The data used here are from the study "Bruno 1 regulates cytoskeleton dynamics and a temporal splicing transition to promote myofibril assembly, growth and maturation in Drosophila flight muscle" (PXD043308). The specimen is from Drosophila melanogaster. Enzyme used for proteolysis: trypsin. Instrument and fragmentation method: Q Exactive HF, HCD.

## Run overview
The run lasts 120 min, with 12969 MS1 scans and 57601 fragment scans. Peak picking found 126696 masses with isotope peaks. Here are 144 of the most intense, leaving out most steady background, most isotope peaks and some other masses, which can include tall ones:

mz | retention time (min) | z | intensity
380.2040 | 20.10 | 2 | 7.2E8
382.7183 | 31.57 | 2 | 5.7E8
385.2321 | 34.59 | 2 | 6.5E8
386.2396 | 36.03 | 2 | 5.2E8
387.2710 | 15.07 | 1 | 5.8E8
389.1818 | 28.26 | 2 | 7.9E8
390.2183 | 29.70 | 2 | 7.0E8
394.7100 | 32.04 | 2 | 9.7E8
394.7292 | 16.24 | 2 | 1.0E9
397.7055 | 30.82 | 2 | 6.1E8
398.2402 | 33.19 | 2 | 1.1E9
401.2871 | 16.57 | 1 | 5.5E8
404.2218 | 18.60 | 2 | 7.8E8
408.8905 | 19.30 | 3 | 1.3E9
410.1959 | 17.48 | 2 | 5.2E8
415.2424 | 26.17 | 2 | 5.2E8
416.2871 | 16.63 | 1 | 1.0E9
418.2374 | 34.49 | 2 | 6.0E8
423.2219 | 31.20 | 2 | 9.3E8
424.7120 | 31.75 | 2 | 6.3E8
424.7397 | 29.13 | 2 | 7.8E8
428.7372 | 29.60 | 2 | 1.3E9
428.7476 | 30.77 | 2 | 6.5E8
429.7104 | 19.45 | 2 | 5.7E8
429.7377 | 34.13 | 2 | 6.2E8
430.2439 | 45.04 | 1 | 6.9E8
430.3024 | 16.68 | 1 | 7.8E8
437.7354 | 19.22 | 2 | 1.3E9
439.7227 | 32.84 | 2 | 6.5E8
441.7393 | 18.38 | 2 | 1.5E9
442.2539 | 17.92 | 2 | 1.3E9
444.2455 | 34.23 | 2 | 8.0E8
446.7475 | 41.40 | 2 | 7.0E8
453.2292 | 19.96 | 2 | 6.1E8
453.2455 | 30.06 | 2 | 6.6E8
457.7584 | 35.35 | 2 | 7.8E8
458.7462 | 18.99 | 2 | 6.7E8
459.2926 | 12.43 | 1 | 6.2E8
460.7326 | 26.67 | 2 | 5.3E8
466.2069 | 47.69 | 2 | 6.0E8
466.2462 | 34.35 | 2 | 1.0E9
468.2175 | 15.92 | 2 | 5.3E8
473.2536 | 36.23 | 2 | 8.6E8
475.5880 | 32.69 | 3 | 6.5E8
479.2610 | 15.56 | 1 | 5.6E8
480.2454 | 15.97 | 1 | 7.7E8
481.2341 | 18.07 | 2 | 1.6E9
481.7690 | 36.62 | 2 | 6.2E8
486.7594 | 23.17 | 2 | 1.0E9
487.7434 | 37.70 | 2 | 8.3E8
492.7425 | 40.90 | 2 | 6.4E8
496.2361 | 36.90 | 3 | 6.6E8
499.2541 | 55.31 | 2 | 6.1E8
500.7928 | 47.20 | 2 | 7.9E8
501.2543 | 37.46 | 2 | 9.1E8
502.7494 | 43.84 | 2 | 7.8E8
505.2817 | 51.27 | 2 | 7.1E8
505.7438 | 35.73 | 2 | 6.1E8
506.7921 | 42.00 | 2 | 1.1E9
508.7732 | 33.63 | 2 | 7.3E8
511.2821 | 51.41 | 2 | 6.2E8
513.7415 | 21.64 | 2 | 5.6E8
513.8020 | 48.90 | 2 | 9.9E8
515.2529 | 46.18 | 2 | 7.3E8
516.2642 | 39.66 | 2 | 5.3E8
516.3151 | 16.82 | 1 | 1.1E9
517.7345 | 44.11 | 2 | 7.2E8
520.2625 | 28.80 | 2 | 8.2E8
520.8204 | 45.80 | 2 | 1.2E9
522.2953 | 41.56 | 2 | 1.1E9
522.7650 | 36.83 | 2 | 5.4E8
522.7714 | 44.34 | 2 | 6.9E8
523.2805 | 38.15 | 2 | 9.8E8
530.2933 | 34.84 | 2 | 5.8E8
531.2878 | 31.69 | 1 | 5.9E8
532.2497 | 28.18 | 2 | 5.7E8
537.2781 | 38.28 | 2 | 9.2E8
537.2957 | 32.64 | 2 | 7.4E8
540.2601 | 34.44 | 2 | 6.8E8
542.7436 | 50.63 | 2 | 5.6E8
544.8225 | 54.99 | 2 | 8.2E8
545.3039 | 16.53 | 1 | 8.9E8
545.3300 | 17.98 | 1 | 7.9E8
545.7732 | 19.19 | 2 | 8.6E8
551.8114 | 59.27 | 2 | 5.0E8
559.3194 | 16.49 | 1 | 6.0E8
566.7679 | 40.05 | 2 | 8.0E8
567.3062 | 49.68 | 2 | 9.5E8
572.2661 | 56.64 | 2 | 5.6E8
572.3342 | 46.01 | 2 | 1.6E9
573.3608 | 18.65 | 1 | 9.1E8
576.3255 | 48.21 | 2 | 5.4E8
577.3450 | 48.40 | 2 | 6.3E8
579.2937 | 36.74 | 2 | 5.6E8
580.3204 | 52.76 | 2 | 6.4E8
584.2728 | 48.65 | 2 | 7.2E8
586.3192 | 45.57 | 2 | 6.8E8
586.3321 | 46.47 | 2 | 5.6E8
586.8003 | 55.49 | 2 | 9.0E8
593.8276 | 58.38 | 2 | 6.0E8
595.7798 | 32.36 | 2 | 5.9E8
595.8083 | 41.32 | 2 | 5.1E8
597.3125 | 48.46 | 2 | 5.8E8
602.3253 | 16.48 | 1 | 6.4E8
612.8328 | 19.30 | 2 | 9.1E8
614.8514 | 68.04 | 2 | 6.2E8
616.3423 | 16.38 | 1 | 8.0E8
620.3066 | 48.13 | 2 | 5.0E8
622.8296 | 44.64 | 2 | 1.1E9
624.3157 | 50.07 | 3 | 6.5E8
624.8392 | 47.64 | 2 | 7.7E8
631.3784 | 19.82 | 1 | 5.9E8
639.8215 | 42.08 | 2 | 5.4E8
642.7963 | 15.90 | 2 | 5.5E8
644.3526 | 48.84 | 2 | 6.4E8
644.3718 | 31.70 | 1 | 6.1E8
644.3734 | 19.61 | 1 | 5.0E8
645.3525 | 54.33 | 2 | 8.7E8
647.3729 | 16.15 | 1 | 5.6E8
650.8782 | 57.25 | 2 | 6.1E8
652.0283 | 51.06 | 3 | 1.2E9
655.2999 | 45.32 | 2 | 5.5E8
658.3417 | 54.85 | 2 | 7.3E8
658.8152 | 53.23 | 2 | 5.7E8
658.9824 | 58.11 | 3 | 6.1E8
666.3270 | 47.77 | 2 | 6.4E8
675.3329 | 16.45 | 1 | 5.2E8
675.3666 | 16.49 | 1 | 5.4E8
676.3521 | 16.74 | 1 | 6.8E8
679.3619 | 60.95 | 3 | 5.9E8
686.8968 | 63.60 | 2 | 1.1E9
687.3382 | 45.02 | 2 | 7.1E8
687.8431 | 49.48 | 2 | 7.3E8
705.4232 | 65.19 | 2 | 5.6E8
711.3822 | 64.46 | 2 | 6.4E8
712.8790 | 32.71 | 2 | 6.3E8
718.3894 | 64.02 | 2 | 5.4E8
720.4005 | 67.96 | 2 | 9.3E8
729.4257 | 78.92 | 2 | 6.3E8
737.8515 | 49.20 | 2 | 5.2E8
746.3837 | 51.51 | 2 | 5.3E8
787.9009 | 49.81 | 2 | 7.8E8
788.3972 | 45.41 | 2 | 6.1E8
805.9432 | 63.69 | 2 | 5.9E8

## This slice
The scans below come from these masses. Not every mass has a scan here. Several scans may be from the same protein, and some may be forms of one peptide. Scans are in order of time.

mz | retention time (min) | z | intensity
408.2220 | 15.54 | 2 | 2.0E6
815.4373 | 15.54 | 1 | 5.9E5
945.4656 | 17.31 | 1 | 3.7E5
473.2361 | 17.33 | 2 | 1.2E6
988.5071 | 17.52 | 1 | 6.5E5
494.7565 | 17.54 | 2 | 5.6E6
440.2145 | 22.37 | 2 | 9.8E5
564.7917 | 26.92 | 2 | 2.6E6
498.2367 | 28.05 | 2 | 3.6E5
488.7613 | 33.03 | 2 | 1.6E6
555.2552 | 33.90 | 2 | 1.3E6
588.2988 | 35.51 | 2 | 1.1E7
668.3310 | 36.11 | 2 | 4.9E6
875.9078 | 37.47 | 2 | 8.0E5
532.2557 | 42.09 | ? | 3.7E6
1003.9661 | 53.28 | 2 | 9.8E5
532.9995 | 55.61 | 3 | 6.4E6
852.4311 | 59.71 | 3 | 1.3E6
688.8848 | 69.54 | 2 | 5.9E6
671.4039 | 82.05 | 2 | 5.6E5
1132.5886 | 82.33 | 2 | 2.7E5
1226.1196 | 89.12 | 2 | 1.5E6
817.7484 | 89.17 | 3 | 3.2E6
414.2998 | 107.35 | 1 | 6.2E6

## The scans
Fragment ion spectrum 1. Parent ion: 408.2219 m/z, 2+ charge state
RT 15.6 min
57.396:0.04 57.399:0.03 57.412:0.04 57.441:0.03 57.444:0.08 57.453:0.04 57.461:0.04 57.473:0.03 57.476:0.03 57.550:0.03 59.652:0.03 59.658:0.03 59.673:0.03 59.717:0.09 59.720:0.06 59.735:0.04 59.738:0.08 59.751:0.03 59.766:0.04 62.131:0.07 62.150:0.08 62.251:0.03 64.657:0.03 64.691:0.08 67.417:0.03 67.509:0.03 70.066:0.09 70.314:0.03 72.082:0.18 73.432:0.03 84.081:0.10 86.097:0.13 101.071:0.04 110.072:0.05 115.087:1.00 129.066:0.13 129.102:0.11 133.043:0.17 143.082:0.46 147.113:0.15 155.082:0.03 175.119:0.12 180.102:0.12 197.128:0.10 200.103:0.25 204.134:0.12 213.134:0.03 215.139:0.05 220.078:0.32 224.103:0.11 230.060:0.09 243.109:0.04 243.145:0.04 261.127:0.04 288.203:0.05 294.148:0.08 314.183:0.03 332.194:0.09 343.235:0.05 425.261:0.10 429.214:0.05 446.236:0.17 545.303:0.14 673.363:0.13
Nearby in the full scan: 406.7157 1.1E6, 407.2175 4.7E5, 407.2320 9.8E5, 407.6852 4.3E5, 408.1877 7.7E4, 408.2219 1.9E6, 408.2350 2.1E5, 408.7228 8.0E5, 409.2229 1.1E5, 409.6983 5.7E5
Rank 1: AAGAVNQGK
ID confidence: 0.99
From: FI07350p (CG1648-RB, C9QP80)
Ion assignments:
  115.09 a2
  143.08 b2
  200.10 b3
  72.08 immonium V
  446.24 y4
  147.11 y1
  545.30 y5
  673.36 y7
  129.07 int AG
  204.13 y2
  129.10 y1-H2O
  84.08 immonium K-NH3
  332.19 y3
  429.21 y4-NH3
  243.11 int NQ
  101.07 immonium Q
  314.18 y3-H2O

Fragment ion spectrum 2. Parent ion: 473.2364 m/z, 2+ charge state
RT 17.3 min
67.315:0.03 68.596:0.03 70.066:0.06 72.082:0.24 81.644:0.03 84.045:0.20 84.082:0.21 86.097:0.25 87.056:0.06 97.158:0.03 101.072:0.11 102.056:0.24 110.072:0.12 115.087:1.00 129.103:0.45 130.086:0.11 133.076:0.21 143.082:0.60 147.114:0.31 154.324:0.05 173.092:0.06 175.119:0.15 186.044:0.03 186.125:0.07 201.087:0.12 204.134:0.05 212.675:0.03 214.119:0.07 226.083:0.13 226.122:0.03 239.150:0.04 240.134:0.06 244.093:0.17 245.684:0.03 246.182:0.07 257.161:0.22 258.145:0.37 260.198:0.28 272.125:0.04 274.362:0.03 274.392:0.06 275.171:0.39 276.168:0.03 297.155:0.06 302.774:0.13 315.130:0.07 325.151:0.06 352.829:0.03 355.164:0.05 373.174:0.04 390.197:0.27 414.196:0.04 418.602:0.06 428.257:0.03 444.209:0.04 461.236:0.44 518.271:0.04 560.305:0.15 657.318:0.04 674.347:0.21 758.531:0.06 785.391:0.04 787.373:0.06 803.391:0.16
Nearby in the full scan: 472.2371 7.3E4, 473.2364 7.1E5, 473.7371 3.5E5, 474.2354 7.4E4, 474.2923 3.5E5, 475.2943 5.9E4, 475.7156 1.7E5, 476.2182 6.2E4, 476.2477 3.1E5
Rank 1: AAENVADQK
ID confidence: 0.99
From: FI07350p (CG1648-RB, C9QP80)
Ion assignments:
  115.09 a2
  143.08 b2
  129.10 y1-H2O
  461.24 y4
  275.17 y2
  258.15 y2-NH3
  147.11 y1
  390.20 y3
  102.06 immonium E
  72.08 immonium V
  257.16 y2-H2O
  84.08 immonium K-NH3
  674.35 y6
  84.05 immonium E-H2O
  244.09 int EN
  803.39 y7
  560.31 y5
  226.08 int EN-H2O
  201.09 int AE
  130.09 y1-NH3
  101.07 immonium Q
  186.13 int NV-CO
  214.12 int NV
  315.13 int AEN
  173.09 int AE-CO
  87.06 immonium N
  414.20 int AENV
  657.32 y6-NH3
  373.17 y3-NH3
  444.21 y4-NH3
  272.13 b3

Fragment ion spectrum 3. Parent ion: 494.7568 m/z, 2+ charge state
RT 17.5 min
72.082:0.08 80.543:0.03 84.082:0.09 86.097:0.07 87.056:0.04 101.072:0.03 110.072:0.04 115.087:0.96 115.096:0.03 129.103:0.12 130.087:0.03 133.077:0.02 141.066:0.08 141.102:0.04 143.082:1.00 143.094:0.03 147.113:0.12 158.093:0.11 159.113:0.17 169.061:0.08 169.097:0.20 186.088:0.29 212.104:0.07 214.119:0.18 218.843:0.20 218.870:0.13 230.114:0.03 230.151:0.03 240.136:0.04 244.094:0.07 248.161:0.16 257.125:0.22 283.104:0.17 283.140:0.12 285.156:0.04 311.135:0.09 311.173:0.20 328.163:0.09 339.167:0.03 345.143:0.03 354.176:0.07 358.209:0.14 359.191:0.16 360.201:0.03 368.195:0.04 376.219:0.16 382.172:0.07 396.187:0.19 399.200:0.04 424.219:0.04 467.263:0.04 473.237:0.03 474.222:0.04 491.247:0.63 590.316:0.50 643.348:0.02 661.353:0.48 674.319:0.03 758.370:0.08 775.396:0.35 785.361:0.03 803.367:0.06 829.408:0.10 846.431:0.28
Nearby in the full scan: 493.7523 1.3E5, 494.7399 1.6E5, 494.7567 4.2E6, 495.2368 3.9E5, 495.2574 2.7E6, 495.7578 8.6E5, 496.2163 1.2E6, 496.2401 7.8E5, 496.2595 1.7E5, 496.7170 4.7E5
Rank 1: AAANAVDQTK
ID confidence: 0.99
From: FI07350p (CG1648-RB, C9QP80)
Ion assignments:
  143.08 b2
  115.09 a2
  491.25 y4
  590.32 y5
  661.35 y6
  775.40 y7
  186.09 int AN
  846.43 y8
  257.13 int AAN
  214.12 b3
  376.22 y3
  248.16 y2
  359.19 y3-NH3
  358.21 y3-H2O
  129.10 y1-H2O
  147.11 y1
  158.09 int AN-CO
  829.41 y8-NH3
  84.08 immonium K-NH3
  311.14 b4-NH3
  328.16 b4
  758.37 y7-NH3
  72.08 immonium V
  244.09 int DQ
  382.17 b5-NH3
  212.10 int QT-H2O
  87.06 immonium N
  285.16 int NAV
  474.22 y4-NH3
  399.20 b5
  345.14 int DQT
  473.24 y4-H2O
  230.11 int QT
  230.15 y2-H2O
  101.07 immonium Q
  130.09 y1-NH3
  643.35 y6-H2O

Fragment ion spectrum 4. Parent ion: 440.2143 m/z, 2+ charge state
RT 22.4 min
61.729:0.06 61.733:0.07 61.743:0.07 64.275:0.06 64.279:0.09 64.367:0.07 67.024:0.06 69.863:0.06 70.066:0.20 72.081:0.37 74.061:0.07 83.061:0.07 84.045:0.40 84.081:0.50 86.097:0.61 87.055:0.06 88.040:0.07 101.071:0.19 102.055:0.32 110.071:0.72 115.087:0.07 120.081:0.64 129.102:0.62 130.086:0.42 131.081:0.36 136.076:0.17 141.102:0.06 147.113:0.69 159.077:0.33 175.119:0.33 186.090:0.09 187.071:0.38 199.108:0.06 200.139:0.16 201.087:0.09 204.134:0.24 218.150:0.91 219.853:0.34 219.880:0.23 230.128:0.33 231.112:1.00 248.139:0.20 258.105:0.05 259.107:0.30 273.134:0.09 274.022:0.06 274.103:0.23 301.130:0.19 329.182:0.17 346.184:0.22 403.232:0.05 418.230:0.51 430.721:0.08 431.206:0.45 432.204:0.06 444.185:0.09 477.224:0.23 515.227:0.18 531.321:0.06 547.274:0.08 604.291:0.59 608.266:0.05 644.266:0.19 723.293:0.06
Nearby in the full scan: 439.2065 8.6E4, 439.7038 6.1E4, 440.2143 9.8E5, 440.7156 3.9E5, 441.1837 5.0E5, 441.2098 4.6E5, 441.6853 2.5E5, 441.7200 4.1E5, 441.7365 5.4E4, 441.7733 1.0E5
Rank 1: QFGEAEAK
ID confidence: 0.99
From: Iron-sulfur cluster assembly 2 homolog, mitochondrial (Dmel\CG13623, Q9VC65)
Ion assignments:
  218.15 y2
  147.11 y1
  120.08 immonium F
  129.10 y1-H2O
  604.29 y6
  418.23 y4
  84.08 immonium K-NH3
  431.21 parent-H2O++
  130.09 y1-NH3
  84.05 immonium E-H2O
  102.06 immonium E
  259.11 b2-NH3
  248.14 a2
  101.07 a1
  644.27 b6-H2O
  515.23 b5-H2O
  329.18 y3-H2O
  200.14 y2-H2O
  444.19 b4-H2O
  547.27 y5
Probably mixed in: SADMMGGGR [z=2] - b2 159.08, y1 175.12, b3 274.10, y4 346.18, y5 477.22, y6 608.27, y7 723.29

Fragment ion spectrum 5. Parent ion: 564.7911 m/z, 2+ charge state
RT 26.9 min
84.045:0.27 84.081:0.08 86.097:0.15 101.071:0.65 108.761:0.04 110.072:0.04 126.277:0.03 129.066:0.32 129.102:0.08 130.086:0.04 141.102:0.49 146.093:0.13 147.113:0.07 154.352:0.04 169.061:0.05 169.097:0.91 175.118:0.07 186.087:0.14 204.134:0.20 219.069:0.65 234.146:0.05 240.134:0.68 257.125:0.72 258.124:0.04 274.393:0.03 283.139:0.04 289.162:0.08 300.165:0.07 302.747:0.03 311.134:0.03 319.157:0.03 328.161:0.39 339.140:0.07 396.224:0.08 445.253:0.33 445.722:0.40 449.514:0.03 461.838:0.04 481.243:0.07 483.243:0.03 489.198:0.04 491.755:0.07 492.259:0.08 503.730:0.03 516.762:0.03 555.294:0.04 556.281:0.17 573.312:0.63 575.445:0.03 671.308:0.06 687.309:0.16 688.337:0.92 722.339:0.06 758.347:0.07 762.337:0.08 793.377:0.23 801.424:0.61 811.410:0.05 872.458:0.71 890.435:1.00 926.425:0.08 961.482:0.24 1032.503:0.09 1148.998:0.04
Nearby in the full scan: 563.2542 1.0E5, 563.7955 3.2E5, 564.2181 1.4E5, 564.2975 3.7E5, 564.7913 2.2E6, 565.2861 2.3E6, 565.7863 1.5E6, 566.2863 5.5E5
Rank 1: AGQAIDQGVNR
ID confidence: 0.99
From: FI07350p (CG1648-RB, C9QP80)
Ion assignments:
  688.34 y6
  257.13 b3
  872.46 y8
  101.07 a2
  573.31 y5
  801.42 y7
  328.16 b4
  445.25 y4
  129.07 b2
  84.05 immonium Q-NH3
  86.10 immonium L/I
  186.09 int GQ
  492.26 y9-H2O++ iso1
  289.16 y2
  175.12 y1
  491.76 y9-H2O++
  300.17 a4
  671.31 y6-NH3
  311.13 b4-NH3

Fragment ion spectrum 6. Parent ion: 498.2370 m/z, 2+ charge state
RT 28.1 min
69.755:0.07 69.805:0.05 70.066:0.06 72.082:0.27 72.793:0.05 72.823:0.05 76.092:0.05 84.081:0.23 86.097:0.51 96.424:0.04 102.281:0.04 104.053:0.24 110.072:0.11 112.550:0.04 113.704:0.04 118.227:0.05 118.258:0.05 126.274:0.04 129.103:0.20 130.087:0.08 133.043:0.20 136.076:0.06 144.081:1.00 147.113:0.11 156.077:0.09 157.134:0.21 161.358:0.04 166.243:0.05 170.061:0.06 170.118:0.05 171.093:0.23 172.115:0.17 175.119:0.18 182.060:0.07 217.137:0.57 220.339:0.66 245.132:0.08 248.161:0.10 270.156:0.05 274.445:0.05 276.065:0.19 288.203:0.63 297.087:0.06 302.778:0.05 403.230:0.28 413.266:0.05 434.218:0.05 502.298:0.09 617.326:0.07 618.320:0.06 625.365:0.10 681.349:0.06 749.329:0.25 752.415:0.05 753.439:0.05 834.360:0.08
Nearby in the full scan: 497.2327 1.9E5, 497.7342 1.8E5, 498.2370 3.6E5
Rank 1: unassigned

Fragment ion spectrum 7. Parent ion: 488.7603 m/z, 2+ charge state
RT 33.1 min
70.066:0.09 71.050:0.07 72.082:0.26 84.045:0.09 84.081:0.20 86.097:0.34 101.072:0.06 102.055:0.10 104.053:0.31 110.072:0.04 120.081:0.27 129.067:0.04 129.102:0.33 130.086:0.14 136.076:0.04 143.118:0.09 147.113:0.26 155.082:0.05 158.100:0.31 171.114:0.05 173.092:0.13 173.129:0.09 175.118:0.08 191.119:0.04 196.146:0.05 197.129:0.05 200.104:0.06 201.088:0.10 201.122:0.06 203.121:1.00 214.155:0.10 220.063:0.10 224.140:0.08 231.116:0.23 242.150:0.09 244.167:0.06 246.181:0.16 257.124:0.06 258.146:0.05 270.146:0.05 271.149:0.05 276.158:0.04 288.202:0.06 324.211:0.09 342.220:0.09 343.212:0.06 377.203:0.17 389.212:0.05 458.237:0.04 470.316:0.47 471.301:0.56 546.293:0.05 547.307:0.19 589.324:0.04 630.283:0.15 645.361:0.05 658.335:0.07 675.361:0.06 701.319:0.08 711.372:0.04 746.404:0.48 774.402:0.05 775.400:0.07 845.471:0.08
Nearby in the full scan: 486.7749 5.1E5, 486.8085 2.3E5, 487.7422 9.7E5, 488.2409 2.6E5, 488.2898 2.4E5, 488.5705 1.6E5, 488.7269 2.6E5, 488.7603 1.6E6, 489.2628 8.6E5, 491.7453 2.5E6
Rank 1: MVAQGLTEK
ID confidence: 0.99
From: ATP-binding cassette sub-family F member 2 (Dmel\CG9281, Q9VXR5)
Ion assignments:
  203.12 a2
  746.40 y7
  86.10 immonium L/I
  129.10 y1-H2O
  104.05 immonium M
  147.11 y1
  72.08 immonium V
  231.12 b2
  84.08 immonium K-NH3
  547.31 y5
  377.20 y3
  130.09 y1-NH3
  102.06 immonium E
  84.05 immonium E-H2O
  143.12 int VA-CO
  845.47 y8
  658.34 y6-NH3
  675.36 y6
  257.12 int AQG
  200.10 int AQ
  101.07 immonium Q
  171.11 int VA
  258.15 y2-H2O
  276.16 y2

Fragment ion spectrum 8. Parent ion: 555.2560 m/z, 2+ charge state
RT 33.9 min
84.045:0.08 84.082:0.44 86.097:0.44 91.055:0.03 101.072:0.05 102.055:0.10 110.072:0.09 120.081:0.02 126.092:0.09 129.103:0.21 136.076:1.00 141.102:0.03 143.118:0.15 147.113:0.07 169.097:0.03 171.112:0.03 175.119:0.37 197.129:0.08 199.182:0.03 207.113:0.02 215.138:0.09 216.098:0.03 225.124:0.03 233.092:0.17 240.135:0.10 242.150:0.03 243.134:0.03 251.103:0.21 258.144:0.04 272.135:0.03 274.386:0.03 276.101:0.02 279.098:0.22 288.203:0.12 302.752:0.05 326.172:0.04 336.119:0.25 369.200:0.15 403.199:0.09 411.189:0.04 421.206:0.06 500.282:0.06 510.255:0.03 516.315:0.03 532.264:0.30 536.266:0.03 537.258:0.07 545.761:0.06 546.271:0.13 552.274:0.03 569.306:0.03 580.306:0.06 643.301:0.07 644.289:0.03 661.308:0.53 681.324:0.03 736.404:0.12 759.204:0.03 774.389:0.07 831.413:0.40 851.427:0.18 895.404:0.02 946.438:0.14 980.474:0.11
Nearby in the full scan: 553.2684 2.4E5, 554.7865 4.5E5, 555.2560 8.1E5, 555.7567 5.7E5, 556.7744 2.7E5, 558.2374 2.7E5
Rank 1: YDGIEYGHR
ID confidence: 0.99
From: Glutamyl-tRNA(Gln) amidotransferase subunit A, mitochondrial (GatA, Q9VE09)
Ion assignments:
  136.08 immonium Y
  661.31 y5
  86.10 immonium L/I
  831.41 y7
  175.12 y1
  532.26 y4
  336.12 b3
  279.10 b2
  251.10 a2
  369.20 y3
  143.12 int GI-CO
  946.44 y8
  102.06 immonium E
  215.14 int IE-CO
  110.07 immonium H
  84.05 immonium E-H2O
  774.39 y6
  643.30 y5-H2O
  171.11 int GI
  243.13 int IE
  225.12 int IE-H2O

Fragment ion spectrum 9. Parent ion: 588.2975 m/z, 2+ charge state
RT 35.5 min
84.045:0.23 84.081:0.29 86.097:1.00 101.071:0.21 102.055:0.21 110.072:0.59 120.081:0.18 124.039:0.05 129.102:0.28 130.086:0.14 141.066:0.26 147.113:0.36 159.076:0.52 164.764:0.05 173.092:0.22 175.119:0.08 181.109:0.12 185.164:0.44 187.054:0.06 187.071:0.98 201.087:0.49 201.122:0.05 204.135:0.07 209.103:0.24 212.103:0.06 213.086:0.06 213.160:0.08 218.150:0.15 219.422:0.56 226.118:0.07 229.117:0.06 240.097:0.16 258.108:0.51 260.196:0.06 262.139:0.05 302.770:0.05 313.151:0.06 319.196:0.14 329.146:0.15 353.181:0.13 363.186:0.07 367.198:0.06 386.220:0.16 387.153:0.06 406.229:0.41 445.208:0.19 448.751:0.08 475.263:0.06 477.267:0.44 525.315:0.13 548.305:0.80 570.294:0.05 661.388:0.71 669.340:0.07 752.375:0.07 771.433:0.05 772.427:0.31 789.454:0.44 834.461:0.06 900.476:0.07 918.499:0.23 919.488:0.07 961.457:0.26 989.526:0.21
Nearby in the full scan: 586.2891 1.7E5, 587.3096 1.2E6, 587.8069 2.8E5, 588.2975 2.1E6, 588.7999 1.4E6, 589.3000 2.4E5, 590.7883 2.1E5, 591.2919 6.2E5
Rank 1: GEAEQLAASTAK
ID confidence: 0.99
From: FI07350p (CG1648-RB, C9QP80)
Ion assignments:
  86.10 immonium L/I
  187.07 b2
  548.31 y6
  661.39 y7
  159.08 a2
  258.11 b3
  201.09 int EA
  477.27 y5
  789.45 y8
  406.23 y4
  147.11 y1
  772.43 y8-NH3
  84.08 immonium K-NH3
  129.10 y1-H2O
  84.05 immonium E-H2O
  173.09 int TA
  102.06 immonium E
  989.53 y10
  101.07 immonium Q
  240.10 b3-H2O
  386.22 y8-H2O++
  218.15 y2
  329.15 int AEQ
  130.09 y1-NH3
  319.20 y3
  900.48 y9-H2O
  387.15 b4
  771.43 y8-H2O
  201.12 y2-NH3

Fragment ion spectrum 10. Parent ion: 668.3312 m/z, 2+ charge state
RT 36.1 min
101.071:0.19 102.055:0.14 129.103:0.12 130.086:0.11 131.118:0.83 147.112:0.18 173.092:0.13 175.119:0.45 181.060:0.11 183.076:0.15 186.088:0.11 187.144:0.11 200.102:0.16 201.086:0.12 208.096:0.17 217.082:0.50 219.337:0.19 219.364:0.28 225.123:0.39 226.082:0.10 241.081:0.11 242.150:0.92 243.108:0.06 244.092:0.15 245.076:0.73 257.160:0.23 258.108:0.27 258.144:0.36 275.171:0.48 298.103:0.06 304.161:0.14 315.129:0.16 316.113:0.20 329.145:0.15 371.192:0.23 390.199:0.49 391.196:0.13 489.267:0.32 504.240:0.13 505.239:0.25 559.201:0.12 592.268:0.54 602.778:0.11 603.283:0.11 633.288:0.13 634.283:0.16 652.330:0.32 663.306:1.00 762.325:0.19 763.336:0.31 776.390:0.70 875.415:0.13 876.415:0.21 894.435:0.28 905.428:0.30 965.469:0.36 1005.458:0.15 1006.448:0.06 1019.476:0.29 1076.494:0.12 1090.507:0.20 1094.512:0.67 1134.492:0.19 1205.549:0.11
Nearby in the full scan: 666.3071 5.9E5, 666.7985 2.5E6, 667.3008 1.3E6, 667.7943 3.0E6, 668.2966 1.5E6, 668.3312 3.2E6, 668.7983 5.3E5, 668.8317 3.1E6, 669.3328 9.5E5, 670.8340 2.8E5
Rank 1: LQEANQYVDQK
ID confidence: 0.99
From: FI07350p (CG1648-RB, C9QP80)
Ion assignments:
  242.15 b2
  1094.51 y9
  390.20 y3
  275.17 y2
  225.12 b2-NH3
  965.47 y8
  258.14 y2-NH3
  489.27 y4
  652.33 y5
  894.44 y7
  371.19 b3
  257.16 y2-H2O
  876.42 y7-H2O
  101.07 immonium Q
  147.11 y1
  315.13 int EAN
  329.15 int QEA
  102.06 immonium E
  129.10 y1-H2O
  1076.49 y9-H2O
  1205.55 y10-NH3
  603.28 y10-H2O++ iso1
  602.78 y10-H2O++
  130.09 y1-NH3
Probably mixed in: DEANELASNTDR [z=2] - y1 175.12, b2 245.08, b3 316.11, y3 391.20, y4 505.24, b5 559.20, y5 592.27, y6 663.31, y7 776.39, y8 905.43, y9 1019.48, y10 1090.51

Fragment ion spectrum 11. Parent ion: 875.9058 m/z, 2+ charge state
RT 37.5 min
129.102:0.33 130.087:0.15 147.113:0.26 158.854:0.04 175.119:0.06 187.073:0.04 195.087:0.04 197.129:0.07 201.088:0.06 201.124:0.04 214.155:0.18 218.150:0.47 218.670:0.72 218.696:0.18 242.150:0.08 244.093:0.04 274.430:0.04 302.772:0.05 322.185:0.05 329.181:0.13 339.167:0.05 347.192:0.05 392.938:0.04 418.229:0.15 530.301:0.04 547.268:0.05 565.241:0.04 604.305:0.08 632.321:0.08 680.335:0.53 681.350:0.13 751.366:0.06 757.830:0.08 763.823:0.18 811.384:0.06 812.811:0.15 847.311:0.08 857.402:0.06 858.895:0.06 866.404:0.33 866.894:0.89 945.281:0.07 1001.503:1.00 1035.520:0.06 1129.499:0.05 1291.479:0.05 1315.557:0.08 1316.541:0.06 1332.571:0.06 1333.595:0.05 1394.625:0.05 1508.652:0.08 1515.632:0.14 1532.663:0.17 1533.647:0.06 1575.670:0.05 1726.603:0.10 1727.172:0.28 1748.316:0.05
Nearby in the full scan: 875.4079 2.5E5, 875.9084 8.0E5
Rank 1: QLNEDDRQFGEAEAK selected as M+1
ID confidence: 0.99
From: Iron-sulfur cluster assembly 2 homolog, mitochondrial (Dmel\CG13623, Q9VC65)
Ion assignments:
  866.89 parent-NH3++
  218.15 y2
  866.40 parent-H2O++
  129.10 y1-H2O
  147.11 y1
  214.16 a2
  1532.66 b13
  418.23 y4
  130.09 y1-NH3
  1515.63 b13-NH3
  329.18 y3-H2O
  1508.65 y13
  242.15 b2
  1315.56 b11-NH3
  757.83 b13-H2O++
  604.31 y6
  1035.52 y9
  751.37 y7
  1332.57 b11
  201.09 int EA
  811.38 y14++
  339.17 b3-NH3
  547.27 y5
  1129.50 b9-NH3
  347.19 y3
  1394.63 y12
  201.12 y2-NH3
  565.24 b9-NH3++
  244.09 int NE
  187.07 int GE

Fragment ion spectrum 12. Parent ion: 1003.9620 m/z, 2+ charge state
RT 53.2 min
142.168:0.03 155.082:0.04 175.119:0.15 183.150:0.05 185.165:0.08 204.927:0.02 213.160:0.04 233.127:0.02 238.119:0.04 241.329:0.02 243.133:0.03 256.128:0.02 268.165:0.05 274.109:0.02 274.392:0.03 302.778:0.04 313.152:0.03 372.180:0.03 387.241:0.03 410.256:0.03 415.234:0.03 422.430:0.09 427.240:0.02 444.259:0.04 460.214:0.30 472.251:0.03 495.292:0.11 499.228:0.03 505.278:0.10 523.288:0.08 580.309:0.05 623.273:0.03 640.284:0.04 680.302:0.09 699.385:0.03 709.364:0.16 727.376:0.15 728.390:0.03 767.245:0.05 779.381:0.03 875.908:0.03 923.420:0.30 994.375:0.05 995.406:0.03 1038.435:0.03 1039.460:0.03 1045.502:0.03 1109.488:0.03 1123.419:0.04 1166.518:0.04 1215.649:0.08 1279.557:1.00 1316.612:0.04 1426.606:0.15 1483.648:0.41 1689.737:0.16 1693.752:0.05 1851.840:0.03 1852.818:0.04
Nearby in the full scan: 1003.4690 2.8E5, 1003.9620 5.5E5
Rank 1: none found

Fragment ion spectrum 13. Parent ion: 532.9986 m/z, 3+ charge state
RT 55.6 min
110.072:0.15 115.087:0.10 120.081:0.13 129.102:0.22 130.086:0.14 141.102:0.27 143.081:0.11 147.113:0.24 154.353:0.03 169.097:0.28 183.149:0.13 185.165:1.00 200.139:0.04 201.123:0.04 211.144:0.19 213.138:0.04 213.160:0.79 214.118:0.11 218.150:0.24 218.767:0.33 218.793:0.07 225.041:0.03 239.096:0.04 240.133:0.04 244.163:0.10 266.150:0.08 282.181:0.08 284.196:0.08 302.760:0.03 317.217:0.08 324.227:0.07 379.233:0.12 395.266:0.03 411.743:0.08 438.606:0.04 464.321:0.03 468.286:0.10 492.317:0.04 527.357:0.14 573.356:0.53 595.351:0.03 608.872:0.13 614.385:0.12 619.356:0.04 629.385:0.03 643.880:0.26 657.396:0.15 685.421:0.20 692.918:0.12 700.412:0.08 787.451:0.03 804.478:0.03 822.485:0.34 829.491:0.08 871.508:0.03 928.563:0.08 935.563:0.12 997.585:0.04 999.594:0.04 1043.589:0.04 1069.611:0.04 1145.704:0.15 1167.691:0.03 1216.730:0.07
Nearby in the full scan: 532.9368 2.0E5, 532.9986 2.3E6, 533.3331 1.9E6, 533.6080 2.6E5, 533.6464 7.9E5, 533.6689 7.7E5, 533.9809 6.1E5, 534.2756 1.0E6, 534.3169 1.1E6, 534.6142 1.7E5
Rank 1: VLAPAPLLHASPLVAK
ID confidence: 0.99
From: Cuticular protein 64Aa (Cpr64Aa, Q9VZG2)
Ion assignments:
  185.17 a2
  213.16 b2
  573.36 y11++
  822.49 y8
  169.10 int AP
  141.10 int AP-CO
  218.15 y2
  147.11 y1
  129.10 y1-H2O
  685.42 y7
  211.14 int PL
  657.40 y13++
  1145.70 y11
  110.07 immonium H
  527.36 y5
  130.09 y1-NH3
  608.87 y12++
  183.15 int PL-CO
  379.23 int PAPL
  935.56 y9
  614.39 y6
  692.92 y14++
  468.29 y9++
  411.74 y8++
  266.15 int PAP
  317.22 y3
  282.18 int LAP
  284.20 b3
  324.23 int PLL
  1216.73 y12
  201.12 y2-NH3
  200.14 y2-H2O
  619.36 int PLLHAS
  240.13 int APA
  492.32 int PAPLL
  1167.69 b12
  804.48 y8-H2O
  395.27 int APLL

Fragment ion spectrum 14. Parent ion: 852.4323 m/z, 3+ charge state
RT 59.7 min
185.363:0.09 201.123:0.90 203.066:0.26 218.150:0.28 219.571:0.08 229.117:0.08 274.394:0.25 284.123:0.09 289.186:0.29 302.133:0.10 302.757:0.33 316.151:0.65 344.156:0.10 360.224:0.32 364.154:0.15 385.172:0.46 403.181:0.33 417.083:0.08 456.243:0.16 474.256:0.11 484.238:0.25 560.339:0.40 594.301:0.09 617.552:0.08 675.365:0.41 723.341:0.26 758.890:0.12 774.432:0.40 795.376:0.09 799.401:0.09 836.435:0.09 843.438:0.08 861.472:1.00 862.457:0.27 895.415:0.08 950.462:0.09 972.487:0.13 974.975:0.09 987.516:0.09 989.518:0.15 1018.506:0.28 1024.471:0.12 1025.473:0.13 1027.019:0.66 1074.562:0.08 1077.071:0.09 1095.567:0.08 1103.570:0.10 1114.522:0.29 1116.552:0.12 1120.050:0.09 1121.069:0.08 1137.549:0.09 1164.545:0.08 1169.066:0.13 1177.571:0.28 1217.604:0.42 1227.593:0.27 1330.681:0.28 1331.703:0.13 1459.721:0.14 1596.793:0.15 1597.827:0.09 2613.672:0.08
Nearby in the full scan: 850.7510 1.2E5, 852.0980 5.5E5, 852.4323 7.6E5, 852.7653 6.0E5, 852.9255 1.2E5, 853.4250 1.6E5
Rank 1: SLDSVSQQLHEINNQSVDSLAAAK selected as M+1
ID confidence: 0.99
From: Zormin, isoform J (zormin, M9PBJ1)
Ion assignments:
  861.47 y9
  201.12 b2
  1027.02 y19++
  316.15 b3
  385.17 b4-H2O
  1217.60 y12
  675.37 y7
  774.43 y8
  560.34 y6
  403.18 b4
  360.22 y4
  289.19 y3
  218.15 y2
  1177.57 y22++
  1018.51 y19-NH3++
  1330.68 y13
  203.07 int DS
  484.24 b5-H2O
  1596.79 y15
  989.52 y10
  1459.72 y14
  972.49 y10-NH3
  1169.07 b22++
  302.13 int DSV
  1103.57 y11
  344.16 int SQQ
  284.12 int DSV-H2O
  1120.05 y21++
  974.98 y18-NH3++
  229.12 int LD

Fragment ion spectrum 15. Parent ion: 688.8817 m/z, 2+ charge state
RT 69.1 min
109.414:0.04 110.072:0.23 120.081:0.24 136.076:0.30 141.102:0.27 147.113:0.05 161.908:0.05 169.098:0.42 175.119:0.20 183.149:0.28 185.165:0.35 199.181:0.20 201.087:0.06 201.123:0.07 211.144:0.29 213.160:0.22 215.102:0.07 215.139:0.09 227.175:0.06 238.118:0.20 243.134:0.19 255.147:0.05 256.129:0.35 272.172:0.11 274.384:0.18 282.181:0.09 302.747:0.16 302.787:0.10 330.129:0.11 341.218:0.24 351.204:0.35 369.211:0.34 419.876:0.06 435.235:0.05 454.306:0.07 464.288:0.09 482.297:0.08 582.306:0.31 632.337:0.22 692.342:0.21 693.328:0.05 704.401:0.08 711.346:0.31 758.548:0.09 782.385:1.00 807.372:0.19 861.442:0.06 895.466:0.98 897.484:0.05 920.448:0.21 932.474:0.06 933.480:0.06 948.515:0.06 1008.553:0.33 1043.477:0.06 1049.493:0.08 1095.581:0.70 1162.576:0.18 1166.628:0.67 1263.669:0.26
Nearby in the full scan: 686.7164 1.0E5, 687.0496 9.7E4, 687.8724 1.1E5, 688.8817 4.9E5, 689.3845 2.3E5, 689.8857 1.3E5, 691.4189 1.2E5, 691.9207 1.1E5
Rank 1: IPASILAEFYPR
ID confidence: 0.99
From: V-type proton ATPase subunit B (Vha55, P31409)
Ion assignments:
  782.39 y6
  895.47 y7
  1095.58 y9
  1166.63 y10
  169.10 int PA
  351.20 b4-H2O
  256.13 int PAS
  369.21 b4
  1008.55 y8
  582.31 y4
  711.35 y5
  136.08 immonium Y
  211.14 b2
  183.15 a2
  141.10 int PA-CO
  1263.67 y11
  341.22 a4
  120.08 immonium F
  632.34 y11++
  238.12 int PAS-H2O
  199.18 int IL-CO
  175.12 y1
  272.17 y2
  464.29 b5-H2O
  282.18 b3
  482.30 b5
  201.12 int SI
  454.31 a5
  227.18 int IL
  201.09 int AE
  435.24 y3
  255.15 y2-NH3
  693.33 y5-H2O

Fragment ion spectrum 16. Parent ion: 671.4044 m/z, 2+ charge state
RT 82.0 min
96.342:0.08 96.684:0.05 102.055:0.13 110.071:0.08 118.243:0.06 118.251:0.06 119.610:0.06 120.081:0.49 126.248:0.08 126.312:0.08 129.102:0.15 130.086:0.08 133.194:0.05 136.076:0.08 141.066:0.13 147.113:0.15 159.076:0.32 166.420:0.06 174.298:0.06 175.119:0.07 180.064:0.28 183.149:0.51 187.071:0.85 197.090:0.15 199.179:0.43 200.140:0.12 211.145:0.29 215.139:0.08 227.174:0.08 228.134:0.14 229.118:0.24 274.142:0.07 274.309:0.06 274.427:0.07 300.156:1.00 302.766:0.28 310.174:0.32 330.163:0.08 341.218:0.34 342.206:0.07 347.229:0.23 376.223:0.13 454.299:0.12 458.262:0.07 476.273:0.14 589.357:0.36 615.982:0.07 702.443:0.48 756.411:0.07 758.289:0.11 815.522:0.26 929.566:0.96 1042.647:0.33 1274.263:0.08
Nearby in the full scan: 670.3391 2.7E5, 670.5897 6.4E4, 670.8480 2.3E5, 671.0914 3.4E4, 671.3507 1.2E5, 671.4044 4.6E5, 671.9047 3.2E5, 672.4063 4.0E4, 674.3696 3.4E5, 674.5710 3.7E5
Rank 1: GELINLLLESIK
ID confidence: 0.99
From: Zormin, isoform J (zormin, M9PBJ1)
Ion assignments:
  300.16 b3
  929.57 y8
  187.07 b2
  702.44 y6
  199.18 int LI-CO
  589.36 y5
  341.22 int LIN
  1042.65 y9
  159.08 a2
  815.52 y7
  347.23 y3
  147.11 y1
  129.10 y1-H2O
  476.27 y4
  228.13 int IN
  102.06 immonium E
  454.30 int LINL
  200.14 int IN-CO
  227.17 int LI
  130.09 y1-NH3
  458.26 y4-H2O

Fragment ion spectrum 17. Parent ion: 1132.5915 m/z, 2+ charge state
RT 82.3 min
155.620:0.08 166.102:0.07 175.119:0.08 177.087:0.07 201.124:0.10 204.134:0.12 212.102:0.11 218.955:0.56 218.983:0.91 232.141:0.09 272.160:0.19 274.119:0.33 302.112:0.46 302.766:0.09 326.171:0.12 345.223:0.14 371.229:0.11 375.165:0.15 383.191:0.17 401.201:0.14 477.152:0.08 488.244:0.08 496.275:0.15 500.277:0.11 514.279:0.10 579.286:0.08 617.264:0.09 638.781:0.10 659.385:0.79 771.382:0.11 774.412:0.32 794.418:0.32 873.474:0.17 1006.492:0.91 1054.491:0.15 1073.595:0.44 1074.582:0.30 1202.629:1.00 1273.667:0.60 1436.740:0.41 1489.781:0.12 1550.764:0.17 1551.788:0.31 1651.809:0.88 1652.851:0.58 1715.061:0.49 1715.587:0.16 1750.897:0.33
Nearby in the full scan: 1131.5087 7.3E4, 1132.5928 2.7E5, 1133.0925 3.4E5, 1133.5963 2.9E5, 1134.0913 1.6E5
Rank 1: EITGLVTNYAESLVDGSGILGR
ID confidence: 0.99
From: Nuclear pore complex protein Nup205 (Nup205, Q8IQV9)
Ion assignments:
  1202.63 y12
  1651.81 y16
  659.39 y7
  1273.67 y13
  1073.60 y11
  1436.74 y14
  1750.90 y17
  774.41 y8
  272.16 int ITG
  1550.76 y15
  873.47 y9
  383.19 b4-H2O
  496.28 b5-H2O
  401.20 b4
  345.22 y3
  326.17 b3-H2O
  371.23 int TGLV
  201.12 int VT
  514.28 b5
  232.14 y2
  175.12 y1

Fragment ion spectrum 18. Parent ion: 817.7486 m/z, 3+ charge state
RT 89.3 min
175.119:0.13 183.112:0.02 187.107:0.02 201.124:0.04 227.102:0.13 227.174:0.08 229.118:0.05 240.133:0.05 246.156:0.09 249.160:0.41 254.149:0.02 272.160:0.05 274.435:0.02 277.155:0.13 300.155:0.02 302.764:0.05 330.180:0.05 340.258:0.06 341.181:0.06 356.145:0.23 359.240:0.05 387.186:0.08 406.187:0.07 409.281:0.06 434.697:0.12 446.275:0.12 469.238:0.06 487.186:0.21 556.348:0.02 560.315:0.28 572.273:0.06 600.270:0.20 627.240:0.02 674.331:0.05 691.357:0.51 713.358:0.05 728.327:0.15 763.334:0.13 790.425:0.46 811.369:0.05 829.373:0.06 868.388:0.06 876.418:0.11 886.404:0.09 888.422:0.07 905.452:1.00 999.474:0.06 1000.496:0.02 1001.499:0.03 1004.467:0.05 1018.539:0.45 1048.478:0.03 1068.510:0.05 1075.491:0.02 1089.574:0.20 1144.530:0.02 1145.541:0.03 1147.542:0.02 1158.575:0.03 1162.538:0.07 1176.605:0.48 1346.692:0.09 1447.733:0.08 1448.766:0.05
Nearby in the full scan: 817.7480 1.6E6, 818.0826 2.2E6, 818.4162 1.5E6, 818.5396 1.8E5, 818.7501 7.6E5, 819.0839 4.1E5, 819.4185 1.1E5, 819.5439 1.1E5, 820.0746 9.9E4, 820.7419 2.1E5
Rank 1: IYPEEMIQTGISAIDVMNSIAR
ID confidence: 0.99
From: V-type proton ATPase subunit B (Vha55, P31409)
Ion assignments:
  905.45 y8
  691.36 y6
  1176.61 y11
  790.43 y7
  1018.54 y9
  249.16 a2
  560.32 y5
  356.15 int PEE
  487.19 int PEEM
  600.27 int PEEMI
  1089.57 y10
  728.33 int PEEMIQ
  763.33 b6
  175.12 y1
  277.16 b2
  227.10 int PE
  446.28 y4
  876.42 b7
  246.16 y2
  387.19 int SAID
  1162.54 b10
  888.42 y8-NH3
  229.12 int ID
  272.16 int TGI
  1004.47 b8
  359.24 y3
  674.33 y6-NH3
  201.12 int IS
  1145.54 b10-H2O iso1
  254.15 int TGI-H2O
  183.11 int IS-H2O
  300.16 int AID
  1144.53 b10-H2O

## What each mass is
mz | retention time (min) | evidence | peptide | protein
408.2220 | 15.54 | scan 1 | AAGAVNQGK | FI07350p (C9QP80)
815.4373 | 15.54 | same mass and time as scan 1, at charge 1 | AAGAVNQGK | FI07350p (C9QP80)
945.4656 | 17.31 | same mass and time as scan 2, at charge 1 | AAENVADQK | FI07350p (C9QP80)
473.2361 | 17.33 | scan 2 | AAENVADQK | FI07350p (C9QP80)
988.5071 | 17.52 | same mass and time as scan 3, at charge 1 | AAANAVDQTK | FI07350p (C9QP80)
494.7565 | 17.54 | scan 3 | AAANAVDQTK | FI07350p (C9QP80)
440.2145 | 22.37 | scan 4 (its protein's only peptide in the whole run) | QFGEAEAK | Iron-sulfur cluster assembly 2 homolog, mitochondrial (Q9VC65) (rests on one peptide)
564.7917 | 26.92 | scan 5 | AGQAIDQGVNR | FI07350p (C9QP80)
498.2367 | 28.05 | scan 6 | unassigned | -
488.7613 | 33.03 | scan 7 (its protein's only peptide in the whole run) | MVAQGLTEK | ATP-binding cassette sub-family F member 2 (Q9VXR5) (rests on one peptide)
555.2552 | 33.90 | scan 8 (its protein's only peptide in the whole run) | YDGIEYGHR | GatA (rests on one peptide)
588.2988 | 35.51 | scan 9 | GEAEQLAASTAK | FI07350p (C9QP80)
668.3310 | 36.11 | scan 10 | LQEANQYVDQK | FI07350p (C9QP80)
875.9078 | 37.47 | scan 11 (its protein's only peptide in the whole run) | QLNEDDRQFGEAEAK selected as M+1 | Iron-sulfur cluster assembly 2 homolog, mitochondrial (Q9VC65) (rests on one peptide)
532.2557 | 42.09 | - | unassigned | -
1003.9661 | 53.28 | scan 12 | unassigned | -
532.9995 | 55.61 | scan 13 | VLAPAPLLHASPLVAK | Cpr64Aa
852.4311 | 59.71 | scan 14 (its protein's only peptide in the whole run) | SLDSVSQQLHEINNQSVDSLAAAK selected as M+1 | zormin (rests on one peptide)
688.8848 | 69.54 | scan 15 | IPASILAEFYPR | Vha55
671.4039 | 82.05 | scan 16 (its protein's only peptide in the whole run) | GELINLLLESIK | zormin (rests on one peptide)
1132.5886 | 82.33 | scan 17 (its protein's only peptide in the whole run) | EITGLVTNYAESLVDGSGILGR | Nup205 (rests on one peptide)
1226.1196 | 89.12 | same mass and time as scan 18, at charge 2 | IYPEEMIQTGISAIDVMNSIAR | Vha55
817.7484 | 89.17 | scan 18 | IYPEEMIQTGISAIDVMNSIAR | Vha55
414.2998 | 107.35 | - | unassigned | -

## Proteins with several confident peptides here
- Scans 1, 2, 3, 5, 9 and 10: 6 peptides of FI07350p (CG1648-RB, C9QP80). These scans cover residues 69-80, 93-112, 143-152, 165-173 and 196-206 of its 241 residues.
- Scans 4 and 11: 2 peptides of Iron-sulfur cluster assembly 2 homolog, mitochondrial (Dmel\CG13623, Q9VC65). These scans cover residues 76-90 of its 139 residues.
- Scans 14 and 16: 2 peptides of Zormin, isoform J (zormin, M9PBJ1). These scans cover residues 595-606 and 980-1003 of its 3664 residues.
- Scans 15 and 18: 2 peptides of V-type proton ATPase subunit B (Vha55, P31409). These scans cover residues 143-164 and 475-486 of its 490 residues.